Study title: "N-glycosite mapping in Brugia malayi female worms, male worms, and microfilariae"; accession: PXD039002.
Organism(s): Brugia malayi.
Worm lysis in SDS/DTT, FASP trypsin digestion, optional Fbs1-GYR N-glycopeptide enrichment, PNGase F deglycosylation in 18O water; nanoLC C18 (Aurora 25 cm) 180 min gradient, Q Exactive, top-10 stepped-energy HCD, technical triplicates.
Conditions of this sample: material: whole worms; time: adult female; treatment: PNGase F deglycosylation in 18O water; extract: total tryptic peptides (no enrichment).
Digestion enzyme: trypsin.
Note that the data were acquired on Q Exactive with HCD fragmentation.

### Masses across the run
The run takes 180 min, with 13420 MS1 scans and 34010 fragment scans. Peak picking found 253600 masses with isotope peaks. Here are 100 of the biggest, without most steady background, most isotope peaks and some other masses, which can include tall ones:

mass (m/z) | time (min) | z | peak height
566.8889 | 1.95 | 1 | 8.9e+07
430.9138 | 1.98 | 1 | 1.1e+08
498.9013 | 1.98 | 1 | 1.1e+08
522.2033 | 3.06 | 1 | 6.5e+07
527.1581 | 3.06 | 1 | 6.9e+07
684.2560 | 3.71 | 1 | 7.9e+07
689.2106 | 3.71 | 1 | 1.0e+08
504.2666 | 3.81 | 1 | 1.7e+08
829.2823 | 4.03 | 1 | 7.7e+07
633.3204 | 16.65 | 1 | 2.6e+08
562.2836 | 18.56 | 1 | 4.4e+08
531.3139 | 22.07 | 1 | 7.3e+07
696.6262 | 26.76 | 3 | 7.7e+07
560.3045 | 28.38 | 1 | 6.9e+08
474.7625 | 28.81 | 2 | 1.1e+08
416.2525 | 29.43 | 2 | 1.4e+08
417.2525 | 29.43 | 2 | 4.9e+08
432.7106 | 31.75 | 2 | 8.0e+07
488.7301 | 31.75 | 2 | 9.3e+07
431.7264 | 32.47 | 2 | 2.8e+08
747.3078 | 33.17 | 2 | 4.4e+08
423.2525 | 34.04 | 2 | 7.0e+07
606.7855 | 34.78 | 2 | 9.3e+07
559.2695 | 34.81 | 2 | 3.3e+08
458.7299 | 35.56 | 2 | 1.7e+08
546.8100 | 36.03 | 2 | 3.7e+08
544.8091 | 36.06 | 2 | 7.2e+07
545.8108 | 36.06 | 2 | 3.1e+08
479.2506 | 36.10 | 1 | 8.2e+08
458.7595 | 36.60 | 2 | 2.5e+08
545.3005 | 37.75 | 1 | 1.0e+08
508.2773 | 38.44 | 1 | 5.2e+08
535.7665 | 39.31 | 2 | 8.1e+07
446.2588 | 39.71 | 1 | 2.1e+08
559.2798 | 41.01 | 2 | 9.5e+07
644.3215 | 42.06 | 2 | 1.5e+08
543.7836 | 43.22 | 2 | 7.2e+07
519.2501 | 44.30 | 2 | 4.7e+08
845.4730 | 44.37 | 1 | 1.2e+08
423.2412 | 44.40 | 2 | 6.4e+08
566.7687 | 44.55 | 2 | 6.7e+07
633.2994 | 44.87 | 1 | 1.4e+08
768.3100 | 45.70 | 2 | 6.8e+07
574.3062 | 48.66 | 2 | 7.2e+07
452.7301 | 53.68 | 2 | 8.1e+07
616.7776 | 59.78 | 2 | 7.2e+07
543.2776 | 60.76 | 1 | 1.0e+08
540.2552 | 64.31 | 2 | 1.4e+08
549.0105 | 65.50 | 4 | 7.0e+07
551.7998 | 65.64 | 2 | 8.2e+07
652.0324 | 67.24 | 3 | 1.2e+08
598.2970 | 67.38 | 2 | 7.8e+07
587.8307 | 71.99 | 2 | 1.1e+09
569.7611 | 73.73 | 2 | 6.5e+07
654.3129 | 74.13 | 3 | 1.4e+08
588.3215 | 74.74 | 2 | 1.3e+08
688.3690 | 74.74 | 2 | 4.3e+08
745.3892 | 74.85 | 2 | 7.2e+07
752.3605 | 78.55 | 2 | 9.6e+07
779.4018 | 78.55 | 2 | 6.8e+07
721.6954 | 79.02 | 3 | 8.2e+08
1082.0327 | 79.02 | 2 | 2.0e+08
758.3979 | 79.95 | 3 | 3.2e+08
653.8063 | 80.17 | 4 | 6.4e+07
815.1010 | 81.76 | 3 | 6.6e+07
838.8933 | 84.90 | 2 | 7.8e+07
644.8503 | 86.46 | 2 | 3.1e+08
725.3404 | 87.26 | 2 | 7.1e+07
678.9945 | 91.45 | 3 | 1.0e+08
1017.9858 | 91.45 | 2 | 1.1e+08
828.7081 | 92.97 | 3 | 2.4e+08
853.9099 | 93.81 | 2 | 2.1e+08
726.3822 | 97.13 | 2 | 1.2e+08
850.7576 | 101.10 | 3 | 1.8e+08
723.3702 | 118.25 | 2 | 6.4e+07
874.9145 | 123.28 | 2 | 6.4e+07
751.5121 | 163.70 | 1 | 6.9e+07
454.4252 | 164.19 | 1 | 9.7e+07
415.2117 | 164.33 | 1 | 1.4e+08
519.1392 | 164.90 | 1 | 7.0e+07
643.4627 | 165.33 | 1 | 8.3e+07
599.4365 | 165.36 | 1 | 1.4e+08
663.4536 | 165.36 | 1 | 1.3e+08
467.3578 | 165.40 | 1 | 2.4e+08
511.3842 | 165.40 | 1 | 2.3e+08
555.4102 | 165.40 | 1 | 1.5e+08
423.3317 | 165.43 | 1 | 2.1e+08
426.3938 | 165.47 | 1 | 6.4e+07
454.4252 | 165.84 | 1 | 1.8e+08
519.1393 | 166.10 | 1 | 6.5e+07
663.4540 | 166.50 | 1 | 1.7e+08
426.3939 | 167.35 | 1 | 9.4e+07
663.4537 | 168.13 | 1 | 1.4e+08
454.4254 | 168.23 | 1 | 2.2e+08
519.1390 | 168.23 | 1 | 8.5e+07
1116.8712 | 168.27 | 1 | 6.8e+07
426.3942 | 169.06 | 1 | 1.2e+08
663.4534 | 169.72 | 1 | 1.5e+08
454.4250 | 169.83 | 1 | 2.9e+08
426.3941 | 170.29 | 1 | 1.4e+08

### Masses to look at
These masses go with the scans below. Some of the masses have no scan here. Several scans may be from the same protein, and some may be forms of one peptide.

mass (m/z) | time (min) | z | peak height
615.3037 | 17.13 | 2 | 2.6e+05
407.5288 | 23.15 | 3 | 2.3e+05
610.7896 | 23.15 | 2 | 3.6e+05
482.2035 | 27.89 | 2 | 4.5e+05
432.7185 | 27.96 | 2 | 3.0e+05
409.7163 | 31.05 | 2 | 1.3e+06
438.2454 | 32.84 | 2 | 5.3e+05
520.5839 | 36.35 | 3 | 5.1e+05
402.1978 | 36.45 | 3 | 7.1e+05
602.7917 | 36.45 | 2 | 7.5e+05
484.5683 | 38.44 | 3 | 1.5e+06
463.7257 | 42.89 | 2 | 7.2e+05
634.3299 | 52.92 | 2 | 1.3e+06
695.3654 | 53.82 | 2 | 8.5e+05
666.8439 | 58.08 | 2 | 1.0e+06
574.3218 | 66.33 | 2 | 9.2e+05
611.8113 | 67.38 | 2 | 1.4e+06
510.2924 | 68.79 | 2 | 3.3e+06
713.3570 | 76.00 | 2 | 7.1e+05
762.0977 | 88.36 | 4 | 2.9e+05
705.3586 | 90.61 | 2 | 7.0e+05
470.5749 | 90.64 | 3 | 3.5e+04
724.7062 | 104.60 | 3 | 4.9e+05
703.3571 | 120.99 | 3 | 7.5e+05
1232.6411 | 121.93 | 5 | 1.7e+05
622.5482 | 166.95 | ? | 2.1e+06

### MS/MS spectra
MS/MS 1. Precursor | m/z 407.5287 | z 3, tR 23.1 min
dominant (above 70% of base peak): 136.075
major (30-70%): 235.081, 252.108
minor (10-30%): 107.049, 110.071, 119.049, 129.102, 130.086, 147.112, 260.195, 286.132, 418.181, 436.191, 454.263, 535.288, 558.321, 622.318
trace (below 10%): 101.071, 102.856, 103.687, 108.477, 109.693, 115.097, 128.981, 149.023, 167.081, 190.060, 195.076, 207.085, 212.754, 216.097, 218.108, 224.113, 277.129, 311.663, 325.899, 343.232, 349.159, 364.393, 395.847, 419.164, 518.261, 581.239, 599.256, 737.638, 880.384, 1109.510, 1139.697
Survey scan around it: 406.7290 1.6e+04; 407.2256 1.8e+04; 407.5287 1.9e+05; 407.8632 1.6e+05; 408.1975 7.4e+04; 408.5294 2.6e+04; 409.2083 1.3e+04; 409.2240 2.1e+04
Proposed peptides:
- NHPSYSQM(ox)IK	confident
Protein: Linker histone H1 and H5 family protein (Bm2311, A0A5K1US30)
Fragment ions: 147.112 (y1), 260.195 (y2), 535.288 (y4), 622.318 (y5), 311.663 (y5^2), 252.108 (b2), 349.159 (b3), 436.191 (b4), 599.256 (b5), 129.102 (y1-H2O), 130.086 (y1-NH3), 343.232 (y3-CH4SO), 518.261 (y4-NH3), 558.321 (y5-CH4SO), 235.081 (b2-NH3), 418.181 (b4-H2O), 419.164 (b4-NH3), 581.239 (b5-H2O), 224.113 (a2), 216.097 (int. SQ), 101.071 (Q immonium), 110.071 (H immonium), 136.075 (Y immonium)

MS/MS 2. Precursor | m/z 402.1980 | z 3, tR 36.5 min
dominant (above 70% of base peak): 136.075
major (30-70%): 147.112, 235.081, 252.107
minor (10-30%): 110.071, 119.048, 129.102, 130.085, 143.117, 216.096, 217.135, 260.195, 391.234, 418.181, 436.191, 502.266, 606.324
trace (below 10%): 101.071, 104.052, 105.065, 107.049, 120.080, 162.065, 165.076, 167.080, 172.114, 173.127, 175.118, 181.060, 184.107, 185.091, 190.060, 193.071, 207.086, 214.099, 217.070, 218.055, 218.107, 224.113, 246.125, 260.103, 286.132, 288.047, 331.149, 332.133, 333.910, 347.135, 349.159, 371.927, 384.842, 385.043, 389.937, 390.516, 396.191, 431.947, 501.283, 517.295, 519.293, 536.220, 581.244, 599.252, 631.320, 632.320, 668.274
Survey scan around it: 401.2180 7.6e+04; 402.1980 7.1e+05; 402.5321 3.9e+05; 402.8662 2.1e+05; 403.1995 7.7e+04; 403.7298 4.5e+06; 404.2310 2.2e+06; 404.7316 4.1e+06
Compared with scan 1, this peptide measures about 15.99 Da lighter. The peaks in common include that scan's b2, b3, b4, b5, y1 and y2. Moved by the same mass: that scan's y4 to 519.293, y5 to 606.324.
Proposed peptides:
- NHPSYSQMIK	confident
Protein: Linker histone H1 and H5 family protein (Bm2311, A0A5K1US30)
Fragment ions: 147.112 (y1), 260.195 (y2), 391.234 (y3), 519.293 (y4), 606.324 (y5), 252.107 (b2), 349.159 (b3), 436.191 (b4), 599.252 (b5), 129.102 (y1-H2O), 130.085 (y1-NH3), 501.283 (y4-H2O), 502.266 (y4-NH3), 235.081 (b2-NH3), 331.149 (b3-H2O), 332.133 (b3-NH3), 418.181 (b4-H2O), 581.244 (b5-H2O), 668.274 (b6-H2O), 224.113 (a2), 396.191 (prec-H2O^3), 167.080 (int. PS-H2O), 185.091 (int. PS), 216.096 (int. SQ), 260.103 (int. QM), 347.135 (int. SQM), 101.071 (Q immonium), 104.052 (M immonium), 110.071 (H immonium), 136.075 (Y immonium)

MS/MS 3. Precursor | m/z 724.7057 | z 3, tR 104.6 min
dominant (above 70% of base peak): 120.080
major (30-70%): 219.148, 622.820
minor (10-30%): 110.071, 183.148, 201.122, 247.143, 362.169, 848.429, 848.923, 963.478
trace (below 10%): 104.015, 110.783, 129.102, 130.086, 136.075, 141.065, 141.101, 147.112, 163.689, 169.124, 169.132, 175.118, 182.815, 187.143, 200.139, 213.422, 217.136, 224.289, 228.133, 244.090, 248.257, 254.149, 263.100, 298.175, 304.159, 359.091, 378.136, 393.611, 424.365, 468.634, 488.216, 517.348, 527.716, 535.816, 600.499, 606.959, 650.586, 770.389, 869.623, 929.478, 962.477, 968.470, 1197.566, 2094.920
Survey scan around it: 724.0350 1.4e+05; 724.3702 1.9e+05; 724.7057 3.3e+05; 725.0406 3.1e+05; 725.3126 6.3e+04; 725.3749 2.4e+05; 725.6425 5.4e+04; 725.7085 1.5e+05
Proposed peptides:
- VFDIGTLNLETIFHHEER as its M+2 isotope	likely
Protein: Bm2964 (Bm2964, A0A0I9N5M5), if the peptide is right
Fragment ions: 175.118 (y1), 304.159 (y2), 1197.566 (y9), 848.429 (y14^2), 962.477 (y16^2), 247.143 (b2), 362.169 (b3), 219.148 (a2), 200.139 (int. LN-CO), 228.133 (int. LN), 263.100 (int. FD), 110.071 (H immonium), 120.080 (F immonium), 848.923 (y14^2+i)

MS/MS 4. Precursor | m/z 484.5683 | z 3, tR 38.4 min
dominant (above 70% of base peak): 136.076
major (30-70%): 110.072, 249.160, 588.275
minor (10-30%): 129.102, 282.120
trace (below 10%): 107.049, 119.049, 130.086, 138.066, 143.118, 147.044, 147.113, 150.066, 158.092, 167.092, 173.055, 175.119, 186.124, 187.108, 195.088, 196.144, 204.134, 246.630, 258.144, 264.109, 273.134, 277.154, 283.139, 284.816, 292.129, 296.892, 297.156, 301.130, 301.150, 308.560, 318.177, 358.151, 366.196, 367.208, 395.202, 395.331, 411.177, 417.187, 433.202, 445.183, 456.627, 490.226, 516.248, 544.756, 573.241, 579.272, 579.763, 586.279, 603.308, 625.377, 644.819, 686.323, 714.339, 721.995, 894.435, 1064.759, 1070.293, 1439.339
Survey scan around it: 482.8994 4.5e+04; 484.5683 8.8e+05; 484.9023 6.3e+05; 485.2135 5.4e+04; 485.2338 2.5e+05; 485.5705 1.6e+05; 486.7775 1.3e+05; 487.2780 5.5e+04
Proposed peptides:
- YISGHYQLGDNGK	confident
Protein: Linker histone H1 and H5 family protein (Bm2311, A0A5K1US30)
Fragment ions: 147.113 (y1), 204.134 (y2), 318.177 (y3), 433.202 (y4), 490.226 (y5), 603.308 (y6), 894.435 (y8), 516.248 (y9^2), 544.756 (y10^2), 588.275 (y11^2), 644.819 (y12^2), 277.154 (b2), 129.102 (y1-H2O), 130.086 (y1-NH3), 186.124 (y2-H2O), 187.108 (y2-NH3), 301.150 (y3-NH3), 586.279 (y6-NH3), 714.339 (y7-NH3), 579.272 (y11-H2O^2), 579.763 (y11-NH3^2), 249.160 (a2), 167.092 (int. GH-CO), 173.055 (int. GD), 195.088 (int. GH), 258.144 (int. ISG), 264.109 (int. SGH-H2O), 273.134 (int. HY-CO), 282.120 (int. SGH), 292.129 (int. YQ), 301.130 (int. HY), 358.151 (int. GHY), 395.202 (int. ISGH), 445.183 (int. SGHY), 110.072 (H immonium), 136.076 (Y immonium)

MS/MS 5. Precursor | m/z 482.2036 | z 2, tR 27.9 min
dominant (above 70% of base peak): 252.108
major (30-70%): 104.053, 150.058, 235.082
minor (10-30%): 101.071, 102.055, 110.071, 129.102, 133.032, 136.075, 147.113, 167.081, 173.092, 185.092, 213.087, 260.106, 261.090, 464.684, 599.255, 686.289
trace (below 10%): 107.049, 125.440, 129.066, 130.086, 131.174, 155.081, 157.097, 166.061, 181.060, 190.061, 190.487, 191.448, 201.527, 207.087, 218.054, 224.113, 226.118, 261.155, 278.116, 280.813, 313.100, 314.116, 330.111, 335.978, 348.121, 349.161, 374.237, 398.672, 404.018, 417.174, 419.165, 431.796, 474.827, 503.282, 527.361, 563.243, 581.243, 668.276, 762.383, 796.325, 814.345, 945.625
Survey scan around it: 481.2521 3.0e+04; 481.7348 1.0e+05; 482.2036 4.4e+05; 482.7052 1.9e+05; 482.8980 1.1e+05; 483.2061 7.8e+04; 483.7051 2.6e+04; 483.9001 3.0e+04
Relative to scan 2, the neutral mass is about 241.18 Da lighter. The peaks in common include that scan's b2, b3 and b5. Shifted by that mass: that scan's y3 to 150.058 (y1 here), y4 to 278.116 (y2 here).
Proposed peptides:
- NHPSYSQM	confident
Protein: Linker histone H1 and H5 family protein (Bm2311, A0A5K1US30)
Fragment ions: 150.058 (y1), 278.116 (y2), 252.108 (b2), 349.161 (b3), 599.255 (b5), 686.289 (b6), 814.345 (b7), 260.106 (y2-H2O), 261.090 (y2-NH3), 348.121 (y3-NH3), 235.082 (b2-NH3), 419.165 (b4-NH3), 581.243 (b5-H2O), 668.276 (b6-H2O), 398.672 (b7-H2O^2), 224.113 (a2), 157.097 (int. PS-CO), 167.081 (int. PS-H2O), 185.092 (int. PS), 563.243 (int. PSYSQ), 101.071 (Q immonium), 104.053 (M immonium), 110.071 (H immonium), 136.075 (Y immonium)

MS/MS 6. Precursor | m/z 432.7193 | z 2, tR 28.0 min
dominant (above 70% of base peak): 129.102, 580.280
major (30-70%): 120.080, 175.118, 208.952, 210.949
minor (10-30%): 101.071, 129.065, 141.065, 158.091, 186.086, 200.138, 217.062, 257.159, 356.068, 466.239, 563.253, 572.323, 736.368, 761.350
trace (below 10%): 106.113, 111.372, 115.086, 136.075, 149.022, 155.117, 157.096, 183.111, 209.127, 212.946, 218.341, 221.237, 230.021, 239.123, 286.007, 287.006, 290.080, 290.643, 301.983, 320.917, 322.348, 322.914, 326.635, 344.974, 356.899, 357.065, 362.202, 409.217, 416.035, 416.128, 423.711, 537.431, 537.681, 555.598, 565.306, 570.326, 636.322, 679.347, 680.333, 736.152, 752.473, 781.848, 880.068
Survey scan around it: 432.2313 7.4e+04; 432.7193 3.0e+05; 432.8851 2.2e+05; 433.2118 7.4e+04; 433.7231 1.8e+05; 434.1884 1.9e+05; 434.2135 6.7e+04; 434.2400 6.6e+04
Proposed peptides:
- GAGVNGSFR	confident
Protein: Linker histone H1 and H5 family protein (Bm2311, A0A5K1US30)
Fragment ions: 175.118 (y1), 409.217 (y3), 466.239 (y4), 580.280 (y5), 290.643 (y5^2), 679.347 (y6), 736.368 (y7), 129.065 (b2), 186.086 (b3), 563.253 (y5-NH3), 101.071 (a2), 158.091 (a3), 423.711 (prec-H2O^2), 129.102 (int. GV-CO), 157.096 (int. GV), 120.080 (F immonium)

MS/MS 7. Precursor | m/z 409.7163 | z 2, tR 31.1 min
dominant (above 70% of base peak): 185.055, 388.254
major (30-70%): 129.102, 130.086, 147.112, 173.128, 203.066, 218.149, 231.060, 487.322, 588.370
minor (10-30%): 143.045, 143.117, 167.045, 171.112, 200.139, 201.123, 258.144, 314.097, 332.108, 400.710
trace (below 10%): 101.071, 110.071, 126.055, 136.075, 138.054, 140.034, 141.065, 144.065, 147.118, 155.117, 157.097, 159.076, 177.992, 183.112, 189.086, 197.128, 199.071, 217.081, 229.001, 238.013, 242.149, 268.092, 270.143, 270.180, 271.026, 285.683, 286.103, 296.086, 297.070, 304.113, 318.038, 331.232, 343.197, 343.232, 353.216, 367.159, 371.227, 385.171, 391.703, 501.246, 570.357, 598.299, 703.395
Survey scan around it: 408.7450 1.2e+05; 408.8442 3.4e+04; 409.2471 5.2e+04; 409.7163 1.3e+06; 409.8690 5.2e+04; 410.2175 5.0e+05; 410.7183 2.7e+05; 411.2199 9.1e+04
Proposed peptides:
- DDTVGLAK	confident
Protein: Bm3648 (Bm3648, A0A0H5S870)
Fragment ions: 147.112 (y1), 218.149 (y2), 331.232 (y3), 388.254 (y4), 487.322 (y5), 588.370 (y6), 703.395 (y7), 231.060 (b2), 332.108 (b3), 129.102 (y1-H2O), 130.086 (y1-NH3), 200.139 (y2-H2O), 201.123 (y2-NH3), 371.227 (y4-NH3), 570.357 (y6-H2O), 285.683 (y6-H2O^2), 343.197 (y7-H2O^2), 314.097 (b3-H2O), 203.066 (a2), 304.113 (a3), 400.710 (prec-H2O^2), 143.117 (int. GL-CO), 157.097 (int. VG), 171.112 (int. GL), 189.086 (int. DT-CO), 199.071 (int. DT-H2O), 217.081 (int. DT), 242.149 (int. GLA), 258.144 (int. TVG), 270.180 (int. VGL)

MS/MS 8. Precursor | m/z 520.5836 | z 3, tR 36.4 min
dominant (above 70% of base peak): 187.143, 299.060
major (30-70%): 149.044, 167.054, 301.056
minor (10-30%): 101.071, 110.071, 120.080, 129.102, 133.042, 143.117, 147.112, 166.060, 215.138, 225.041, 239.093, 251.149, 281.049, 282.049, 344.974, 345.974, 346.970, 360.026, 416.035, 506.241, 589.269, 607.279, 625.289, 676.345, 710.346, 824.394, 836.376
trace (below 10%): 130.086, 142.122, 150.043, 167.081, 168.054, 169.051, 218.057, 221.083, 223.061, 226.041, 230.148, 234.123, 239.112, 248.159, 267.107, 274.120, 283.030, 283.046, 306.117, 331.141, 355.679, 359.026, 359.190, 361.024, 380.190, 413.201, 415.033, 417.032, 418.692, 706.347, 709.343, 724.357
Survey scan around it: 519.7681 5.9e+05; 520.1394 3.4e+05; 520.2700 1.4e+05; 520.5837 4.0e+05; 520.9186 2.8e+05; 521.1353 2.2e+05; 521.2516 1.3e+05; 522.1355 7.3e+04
Proposed peptides:
- IHEGSTVC(cam)GIEETK	confident
Protein: Bm6398, isoform c (Bm6398, A0A4E9FJA5)
Fragment ions: 147.112 (y1), 248.159 (y2), 506.241 (y4), 676.345 (y6), 836.376 (y7), 418.692 (y7^2), 251.149 (b2), 380.190 (b3), 625.289 (b6), 724.357 (b7), 129.102 (y1-H2O), 130.086 (y1-NH3), 230.148 (y2-H2O), 359.190 (y3-H2O), 607.279 (b6-H2O), 706.347 (b7-H2O), 331.141 (int. C(cam)GI), 110.071 (H immonium), 133.042 (C(cam) immonium)

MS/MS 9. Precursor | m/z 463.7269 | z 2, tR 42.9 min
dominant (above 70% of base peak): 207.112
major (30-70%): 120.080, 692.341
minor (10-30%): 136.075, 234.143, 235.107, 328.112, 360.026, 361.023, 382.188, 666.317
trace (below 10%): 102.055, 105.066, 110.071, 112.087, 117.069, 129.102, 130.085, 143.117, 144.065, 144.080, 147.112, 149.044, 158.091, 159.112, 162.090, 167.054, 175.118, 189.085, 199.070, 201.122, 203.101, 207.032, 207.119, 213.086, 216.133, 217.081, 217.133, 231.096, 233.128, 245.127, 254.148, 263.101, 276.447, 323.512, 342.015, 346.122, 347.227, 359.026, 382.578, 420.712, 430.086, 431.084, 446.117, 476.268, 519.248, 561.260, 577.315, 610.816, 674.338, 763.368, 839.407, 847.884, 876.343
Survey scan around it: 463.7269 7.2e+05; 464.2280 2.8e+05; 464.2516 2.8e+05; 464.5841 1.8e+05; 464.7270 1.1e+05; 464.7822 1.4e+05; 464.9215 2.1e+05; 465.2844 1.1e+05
Proposed peptides:
- SFDTELSK	confident
Protein: V-type proton ATPase subunit (Bma-vha-16, A0A1I9G668)
Fragment ions: 147.112 (y1), 234.143 (y2), 347.227 (y3), 476.268 (y4), 577.315 (y5), 692.341 (y6), 839.407 (y7), 235.107 (b2), 129.102 (y1-H2O), 130.085 (y1-NH3), 216.133 (y2-H2O), 207.112 (a2), 189.085 (int. DT-CO), 199.070 (int. DT-H2O), 201.122 (int. LS), 203.101 (int. TE-CO), 213.086 (int. TE-H2O), 217.081 (int. DT), 231.096 (int. TE), 263.101 (int. FD), 328.112 (int. DTE-H2O), 346.122 (int. DTE), 102.055 (E immonium), 120.080 (F immonium)

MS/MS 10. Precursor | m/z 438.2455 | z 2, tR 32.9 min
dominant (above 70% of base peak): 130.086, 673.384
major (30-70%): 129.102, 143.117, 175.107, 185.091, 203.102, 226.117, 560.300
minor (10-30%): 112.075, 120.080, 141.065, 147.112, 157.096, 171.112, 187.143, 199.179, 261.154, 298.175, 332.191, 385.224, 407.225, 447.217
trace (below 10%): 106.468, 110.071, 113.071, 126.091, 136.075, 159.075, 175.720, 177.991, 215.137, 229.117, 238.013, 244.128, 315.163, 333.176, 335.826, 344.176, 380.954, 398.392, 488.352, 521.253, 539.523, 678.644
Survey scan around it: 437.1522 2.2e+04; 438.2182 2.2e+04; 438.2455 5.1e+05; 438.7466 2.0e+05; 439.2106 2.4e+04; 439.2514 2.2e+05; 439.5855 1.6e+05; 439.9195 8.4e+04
Proposed peptides:
- TTLIDANK	confident
Protein: Bm6398, isoform c (Bm6398, A0A4E9FJA5)
Fragment ions: 147.112 (y1), 261.154 (y2), 332.191 (y3), 447.217 (y4), 560.300 (y5), 673.384 (y6), 203.102 (b2), 129.102 (y1-H2O), 130.086 (y1-NH3), 244.128 (y2-NH3), 315.163 (y3-NH3), 185.091 (b2-H2O), 298.175 (b3-H2O), 175.107 (a2), 187.143 (int. TL-CO), 215.137 (int. TL), 229.117 (int. ID)

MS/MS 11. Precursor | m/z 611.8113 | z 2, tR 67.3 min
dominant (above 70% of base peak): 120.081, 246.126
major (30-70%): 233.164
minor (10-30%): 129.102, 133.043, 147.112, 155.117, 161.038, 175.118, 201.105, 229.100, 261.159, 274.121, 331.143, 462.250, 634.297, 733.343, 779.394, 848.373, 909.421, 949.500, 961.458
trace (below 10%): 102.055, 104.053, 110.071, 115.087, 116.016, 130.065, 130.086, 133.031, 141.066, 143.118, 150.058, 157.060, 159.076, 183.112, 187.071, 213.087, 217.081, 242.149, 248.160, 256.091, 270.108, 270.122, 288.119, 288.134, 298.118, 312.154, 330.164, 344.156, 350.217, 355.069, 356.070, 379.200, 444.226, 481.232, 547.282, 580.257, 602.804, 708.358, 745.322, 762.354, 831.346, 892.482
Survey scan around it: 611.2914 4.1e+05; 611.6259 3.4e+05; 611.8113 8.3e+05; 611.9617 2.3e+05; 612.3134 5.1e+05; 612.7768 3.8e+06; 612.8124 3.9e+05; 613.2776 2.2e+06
Proposed peptides:
- C(cam)IGIASEIMTK	confident
Protein: Bm3648 (Bm3648, A0A0H5S870)
Fragment ions: 147.112 (y1), 248.160 (y2), 379.200 (y3), 708.358 (y6), 779.394 (y7), 892.482 (y8), 949.500 (y9), 274.121 (b2), 331.143 (b3), 444.226 (b4), 129.102 (y1-H2O), 130.086 (y1-NH3), 133.043 (a1), 246.126 (a2), 602.804 (prec-H2O^2), 242.149 (int. GIA), 270.108 (int. ASE-H2O), 288.119 (int. ASE), 312.154 (int. SEI-H2O), 330.164 (int. SEI), 102.055 (E immonium), 104.053 (M immonium)
Likely interfering peptide: FLIDGESVGER, 2+, precursor 611.31. Ions: 175.118 (y1), 261.159 (b2), 547.282 (y5), 733.343 (y7), 848.373 (y8), 961.458 (y9)

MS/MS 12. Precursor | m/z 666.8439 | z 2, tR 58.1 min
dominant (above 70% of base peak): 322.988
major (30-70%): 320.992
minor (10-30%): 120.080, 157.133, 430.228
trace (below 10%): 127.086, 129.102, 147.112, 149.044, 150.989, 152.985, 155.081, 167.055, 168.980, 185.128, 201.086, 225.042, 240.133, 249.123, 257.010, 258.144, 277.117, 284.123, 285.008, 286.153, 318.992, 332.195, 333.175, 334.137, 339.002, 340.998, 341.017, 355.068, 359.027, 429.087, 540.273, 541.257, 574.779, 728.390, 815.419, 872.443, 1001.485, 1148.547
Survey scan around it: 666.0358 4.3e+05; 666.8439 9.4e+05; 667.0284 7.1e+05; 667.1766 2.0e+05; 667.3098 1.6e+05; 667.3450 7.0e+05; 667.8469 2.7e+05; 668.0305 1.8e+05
Proposed peptides:
- ALFEGSGLQPGEK	confident
Protein: V-type proton ATPase subunit (Bma-vha-16, A0A1I9G668)
Fragment ions: 147.112 (y1), 333.175 (y3), 430.228 (y4), 728.390 (y7), 815.419 (y8), 872.443 (y9), 1001.485 (y10), 1148.547 (y11), 574.779 (y11^2), 185.128 (b2), 332.195 (b3), 129.102 (y1-H2O), 258.144 (y2-H2O), 540.273 (y5-H2O), 541.257 (y5-NH3), 157.133 (a2), 284.123 (int. PGE), 334.137 (int. FEG), 120.080 (F immonium)

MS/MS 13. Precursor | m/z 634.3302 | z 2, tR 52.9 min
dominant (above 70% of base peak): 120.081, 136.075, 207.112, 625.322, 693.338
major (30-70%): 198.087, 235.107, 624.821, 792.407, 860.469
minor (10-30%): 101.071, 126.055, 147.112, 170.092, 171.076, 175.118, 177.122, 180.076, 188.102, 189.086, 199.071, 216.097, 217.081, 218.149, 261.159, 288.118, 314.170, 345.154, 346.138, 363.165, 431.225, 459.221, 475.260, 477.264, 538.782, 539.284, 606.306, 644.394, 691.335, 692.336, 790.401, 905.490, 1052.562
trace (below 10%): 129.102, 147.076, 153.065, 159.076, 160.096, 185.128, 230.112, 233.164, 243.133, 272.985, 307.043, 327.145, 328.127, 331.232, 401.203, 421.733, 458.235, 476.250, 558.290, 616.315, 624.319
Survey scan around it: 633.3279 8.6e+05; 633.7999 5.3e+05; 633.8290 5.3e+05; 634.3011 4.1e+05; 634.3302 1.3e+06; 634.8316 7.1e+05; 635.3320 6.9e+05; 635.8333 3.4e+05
Proposed peptides: no confident match

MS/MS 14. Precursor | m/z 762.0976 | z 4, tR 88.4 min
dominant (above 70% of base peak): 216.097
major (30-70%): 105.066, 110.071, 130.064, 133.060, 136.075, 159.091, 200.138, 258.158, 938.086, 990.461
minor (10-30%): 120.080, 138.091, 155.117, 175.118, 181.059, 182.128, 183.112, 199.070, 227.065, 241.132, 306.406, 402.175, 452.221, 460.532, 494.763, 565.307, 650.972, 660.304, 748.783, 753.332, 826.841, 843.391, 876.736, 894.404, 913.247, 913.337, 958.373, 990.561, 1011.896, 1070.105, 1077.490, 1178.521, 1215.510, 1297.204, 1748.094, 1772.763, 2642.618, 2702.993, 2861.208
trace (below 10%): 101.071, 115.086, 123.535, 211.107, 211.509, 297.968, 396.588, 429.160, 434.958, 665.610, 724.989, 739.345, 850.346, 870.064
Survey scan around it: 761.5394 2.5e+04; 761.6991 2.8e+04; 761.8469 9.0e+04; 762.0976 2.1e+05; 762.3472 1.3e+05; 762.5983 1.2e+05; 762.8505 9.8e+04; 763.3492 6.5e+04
Proposed peptides: not identified

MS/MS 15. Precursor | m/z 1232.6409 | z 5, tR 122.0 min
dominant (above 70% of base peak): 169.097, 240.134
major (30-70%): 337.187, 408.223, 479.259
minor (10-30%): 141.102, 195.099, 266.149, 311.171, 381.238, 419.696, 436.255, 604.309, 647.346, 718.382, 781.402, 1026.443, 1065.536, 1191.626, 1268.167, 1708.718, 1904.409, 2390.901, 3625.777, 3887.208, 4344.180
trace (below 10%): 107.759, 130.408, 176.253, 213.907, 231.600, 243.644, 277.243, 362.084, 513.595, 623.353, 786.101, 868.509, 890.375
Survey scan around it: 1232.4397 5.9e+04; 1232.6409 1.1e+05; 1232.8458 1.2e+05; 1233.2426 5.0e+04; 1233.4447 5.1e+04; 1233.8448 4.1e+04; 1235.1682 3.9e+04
Proposed peptides: none found

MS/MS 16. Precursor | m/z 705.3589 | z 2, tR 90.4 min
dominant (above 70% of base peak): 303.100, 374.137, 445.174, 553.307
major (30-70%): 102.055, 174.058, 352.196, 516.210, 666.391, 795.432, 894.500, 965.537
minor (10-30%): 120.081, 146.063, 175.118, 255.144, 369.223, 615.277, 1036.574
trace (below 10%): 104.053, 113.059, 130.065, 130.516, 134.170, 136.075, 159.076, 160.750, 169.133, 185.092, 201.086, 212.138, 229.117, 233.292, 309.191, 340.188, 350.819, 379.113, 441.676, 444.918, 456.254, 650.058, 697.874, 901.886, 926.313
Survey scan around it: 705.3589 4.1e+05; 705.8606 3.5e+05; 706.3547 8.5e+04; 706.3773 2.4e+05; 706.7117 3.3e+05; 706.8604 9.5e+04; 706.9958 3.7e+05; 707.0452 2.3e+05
Proposed peptides:
- (ac)-MEAAAVELPSPPR	confident
Protein: Linker histone H1 and H5 family protein (Bm2311, A0A5K1US30)
Fragment ions: 175.118 (y1), 369.223 (y3), 456.254 (y4), 553.307 (y5), 666.391 (y6), 795.432 (y7), 894.500 (y8), 965.537 (y9), 1036.574 (y10), 174.058 (b1), 303.100 (b2), 374.137 (b3), 445.174 (b4), 516.210 (b5), 615.277 (b6), 255.144 (y2-NH3), 352.196 (y3-NH3), 146.063 (a1), 185.092 (int. PS), 201.086 (int. EA), 229.117 (int. VE), 340.188 (int. ELP), 102.055 (E immonium), 104.053 (M immonium)

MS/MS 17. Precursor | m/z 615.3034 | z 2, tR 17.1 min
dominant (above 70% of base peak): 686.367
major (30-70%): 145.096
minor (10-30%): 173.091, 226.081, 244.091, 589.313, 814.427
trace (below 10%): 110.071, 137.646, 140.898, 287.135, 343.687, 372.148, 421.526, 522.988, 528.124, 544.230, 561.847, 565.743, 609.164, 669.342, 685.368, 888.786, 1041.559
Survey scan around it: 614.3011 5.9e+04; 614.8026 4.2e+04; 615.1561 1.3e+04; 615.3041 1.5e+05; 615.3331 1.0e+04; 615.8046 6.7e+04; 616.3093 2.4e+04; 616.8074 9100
Proposed peptides: not identified

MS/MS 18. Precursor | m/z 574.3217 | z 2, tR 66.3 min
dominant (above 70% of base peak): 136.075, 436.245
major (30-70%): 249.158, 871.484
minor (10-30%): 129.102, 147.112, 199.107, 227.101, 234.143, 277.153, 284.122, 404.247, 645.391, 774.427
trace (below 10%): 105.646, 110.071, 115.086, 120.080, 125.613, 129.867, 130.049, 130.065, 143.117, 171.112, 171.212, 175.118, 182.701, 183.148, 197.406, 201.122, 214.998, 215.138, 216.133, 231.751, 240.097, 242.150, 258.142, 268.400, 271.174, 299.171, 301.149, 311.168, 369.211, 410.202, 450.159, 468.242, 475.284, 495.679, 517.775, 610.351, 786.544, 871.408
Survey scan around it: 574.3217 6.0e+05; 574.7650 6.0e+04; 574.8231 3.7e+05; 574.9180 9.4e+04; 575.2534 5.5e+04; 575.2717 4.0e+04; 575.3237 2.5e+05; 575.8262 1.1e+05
Proposed peptides:
- LYPEGLAGLSK	confident
Protein: V-type proton ATPase subunit (Bma-vha-16, A0A1I9G668)
Fragment ions: 147.112 (y1), 234.143 (y2), 404.247 (y4), 475.284 (y5), 645.391 (y7), 774.427 (y8), 871.484 (y9), 436.245 (y9^2), 517.775 (y10^2), 277.153 (b2), 129.102 (y1-H2O), 216.133 (y2-H2O), 249.158 (a2), 143.117 (int. GL-CO), 171.112 (int. GL), 199.107 (int. PE-CO), 201.122 (int. LS), 227.101 (int. PE), 242.150 (int. GLA), 258.142 (int. GLS), 284.122 (int. PEG), 299.171 (int. GLAG), 468.242 (int. PEGLA), 136.075 (Y immonium)

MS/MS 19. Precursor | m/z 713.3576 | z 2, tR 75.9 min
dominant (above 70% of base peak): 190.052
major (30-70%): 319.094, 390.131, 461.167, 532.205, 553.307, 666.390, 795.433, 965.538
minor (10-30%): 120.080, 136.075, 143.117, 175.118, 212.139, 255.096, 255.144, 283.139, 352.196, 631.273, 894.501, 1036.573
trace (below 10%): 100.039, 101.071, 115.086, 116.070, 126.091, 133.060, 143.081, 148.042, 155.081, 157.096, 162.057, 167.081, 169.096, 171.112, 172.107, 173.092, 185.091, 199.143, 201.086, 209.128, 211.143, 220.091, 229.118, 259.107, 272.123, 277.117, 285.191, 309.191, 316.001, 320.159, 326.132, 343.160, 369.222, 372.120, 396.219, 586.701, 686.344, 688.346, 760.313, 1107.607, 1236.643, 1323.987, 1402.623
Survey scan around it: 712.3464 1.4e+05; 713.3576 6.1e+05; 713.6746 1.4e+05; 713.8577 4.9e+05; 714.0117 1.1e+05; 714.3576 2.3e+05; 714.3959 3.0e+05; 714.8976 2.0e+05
Against scan 16, this peptide measures about 16.00 Da heavier. The peaks in common include that scan's y1, y3, y5, y6, y7, y8, y9 and y10. Moved by the same mass: that scan's b1 to 190.052, b2 to 319.094, b3 to 390.131, b4 to 461.167, b5 to 532.205.
Proposed peptides:
- (ac)-M(ox)EAAAVELPSPPR	confident
Protein: Linker histone H1 and H5 family protein (Bm2311, A0A5K1US30)
Fragment ions: 175.118 (y1), 369.222 (y3), 553.307 (y5), 666.390 (y6), 795.433 (y7), 894.501 (y8), 965.538 (y9), 1036.573 (y10), 1107.607 (y11), 1236.643 (y12), 190.052 (b1), 319.094 (b2), 390.131 (b3), 461.167 (b4), 532.205 (b5), 631.273 (b6), 760.313 (b7), 255.144 (y2-NH3), 352.196 (y3-NH3), 255.096 (b2-CH4SO), 326.132 (b3-CH4SO), 372.120 (b3-H2O), 162.057 (a1), 115.086 (int. AA-CO), 143.081 (int. AA), 143.117 (int. AV-CO), 157.096 (int. PS-CO), 167.081 (int. PS-H2O), 171.112 (int. AV), 173.092 (int. EA-CO), 185.091 (int. PS), 201.086 (int. EA), 211.143 (int. LP), 229.118 (int. VE), 272.123 (int. EAA), 343.160 (int. EAAA)

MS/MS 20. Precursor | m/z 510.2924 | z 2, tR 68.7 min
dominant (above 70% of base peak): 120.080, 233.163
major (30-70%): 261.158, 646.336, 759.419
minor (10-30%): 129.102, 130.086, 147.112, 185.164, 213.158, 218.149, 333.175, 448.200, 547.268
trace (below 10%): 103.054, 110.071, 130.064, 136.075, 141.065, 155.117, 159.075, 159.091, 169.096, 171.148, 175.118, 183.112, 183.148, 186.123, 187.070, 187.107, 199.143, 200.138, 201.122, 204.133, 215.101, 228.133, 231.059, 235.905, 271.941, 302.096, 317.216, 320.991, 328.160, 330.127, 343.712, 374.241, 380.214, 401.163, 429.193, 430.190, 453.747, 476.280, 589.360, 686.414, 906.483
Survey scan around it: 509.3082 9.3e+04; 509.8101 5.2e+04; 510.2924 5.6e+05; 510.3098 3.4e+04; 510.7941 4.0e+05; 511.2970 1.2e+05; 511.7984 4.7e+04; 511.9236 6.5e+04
Proposed peptides:
- LFIVVDDAK	confident
Protein: Bm3648 (Bm3648, A0A0H5S870)
Fragment ions: 147.112 (y1), 218.149 (y2), 333.175 (y3), 448.200 (y4), 547.268 (y5), 646.336 (y6), 759.419 (y7), 380.214 (y7^2), 906.483 (y8), 453.747 (y8^2), 261.158 (b2), 374.241 (b3), 129.102 (y1-H2O), 130.086 (y1-NH3), 200.138 (y2-H2O), 201.122 (y2-NH3), 430.190 (y4-H2O), 233.163 (a2), 159.075 (int. DA-CO), 171.148 (int. VV-CO), 185.164 (int. IV-CO), 187.070 (int. DA), 187.107 (int. VD-CO), 199.143 (int. VV), 213.158 (int. IV), 215.101 (int. VD), 231.059 (int. DD), 302.096 (int. DDA), 330.127 (int. VDD), 401.163 (int. VDDA), 429.193 (int. VVDD), 120.080 (F immonium)

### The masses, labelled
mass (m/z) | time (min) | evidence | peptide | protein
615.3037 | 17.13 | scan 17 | unassigned | -
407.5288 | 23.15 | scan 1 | NHPSYSQM(ox)IK | Linker histone H1 and H5 family protein (A0A5K1US30)
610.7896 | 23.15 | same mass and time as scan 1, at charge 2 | NHPSYSQM(ox)IK | Linker histone H1 and H5 family protein (A0A5K1US30)
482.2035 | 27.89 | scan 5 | NHPSYSQM | Linker histone H1 and H5 family protein (A0A5K1US30)
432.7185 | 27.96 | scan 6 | GAGVNGSFR | Linker histone H1 and H5 family protein (A0A5K1US30)
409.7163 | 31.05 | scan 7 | DDTVGLAK | Bm3648 (A0A0H5S870)
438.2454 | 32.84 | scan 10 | TTLIDANK | Bm6398, isoform c (A0A4E9FJA5)
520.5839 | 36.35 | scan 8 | IHEGSTVC(cam)GIEETK | Bm6398, isoform c (A0A4E9FJA5)
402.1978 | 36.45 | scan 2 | NHPSYSQMIK | Linker histone H1 and H5 family protein (A0A5K1US30)
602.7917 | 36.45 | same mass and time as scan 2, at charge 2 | NHPSYSQMIK | Linker histone H1 and H5 family protein (A0A5K1US30)
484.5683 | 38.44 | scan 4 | YISGHYQLGDNGK | Linker histone H1 and H5 family protein (A0A5K1US30)
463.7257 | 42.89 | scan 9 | SFDTELSK | Bma-vha-16
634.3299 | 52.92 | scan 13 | unassigned | -
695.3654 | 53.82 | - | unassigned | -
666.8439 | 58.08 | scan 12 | ALFEGSGLQPGEK | Bma-vha-16
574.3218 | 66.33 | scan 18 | LYPEGLAGLSK | Bma-vha-16
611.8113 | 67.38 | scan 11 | C(cam)IGIASEIMTK | Bm3648 (A0A0H5S870)
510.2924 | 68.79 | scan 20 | LFIVVDDAK | Bm3648 (A0A0H5S870)
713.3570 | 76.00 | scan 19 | (ac)-M(ox)EAAAVELPSPPR | Linker histone H1 and H5 family protein (A0A5K1US30)
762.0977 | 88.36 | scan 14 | unassigned | -
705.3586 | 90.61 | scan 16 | (ac)-MEAAAVELPSPPR | Linker histone H1 and H5 family protein (A0A5K1US30)
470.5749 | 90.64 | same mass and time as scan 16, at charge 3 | (ac)-MEAAAVELPSPPR | Linker histone H1 and H5 family protein (A0A5K1US30)
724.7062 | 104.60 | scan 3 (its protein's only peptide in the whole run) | VFDIGTLNLETIFHHEER as its M+2 isotope (uncertain) | Bm2964 (A0A0I9N5M5), if the peptide is right (rests on one peptide)
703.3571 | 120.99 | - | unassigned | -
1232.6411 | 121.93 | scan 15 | unassigned | -
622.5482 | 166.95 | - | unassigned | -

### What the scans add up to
- Scans 1, 2, 4, 5, 6, 16 and 19: 5 peptides of Linker histone H1 and H5 family protein (Bm2311, A0A5K1US30). These scans cover residues 1-13, 46-55, 75-87 and 111-119 of its 146 residues.
- Scans 7, 11 and 20: 3 peptides of Bm3648 (Bm3648, A0A0H5S870). These scans cover residues 11-18, 456-466 and 471-479 of its 481 residues.
- Scans 8 and 10: 2 peptides of Bm6398, isoform c (Bm6398, A0A4E9FJA5). These scans cover residues 146-153 and 817-830 of its 840 residues.
- Scans 9, 12 and 18: 3 peptides of V-type proton ATPase subunit (Bma-vha-16, A0A1I9G668). These scans cover residues 253-260, 273-283 and 302-314 of its 377 residues.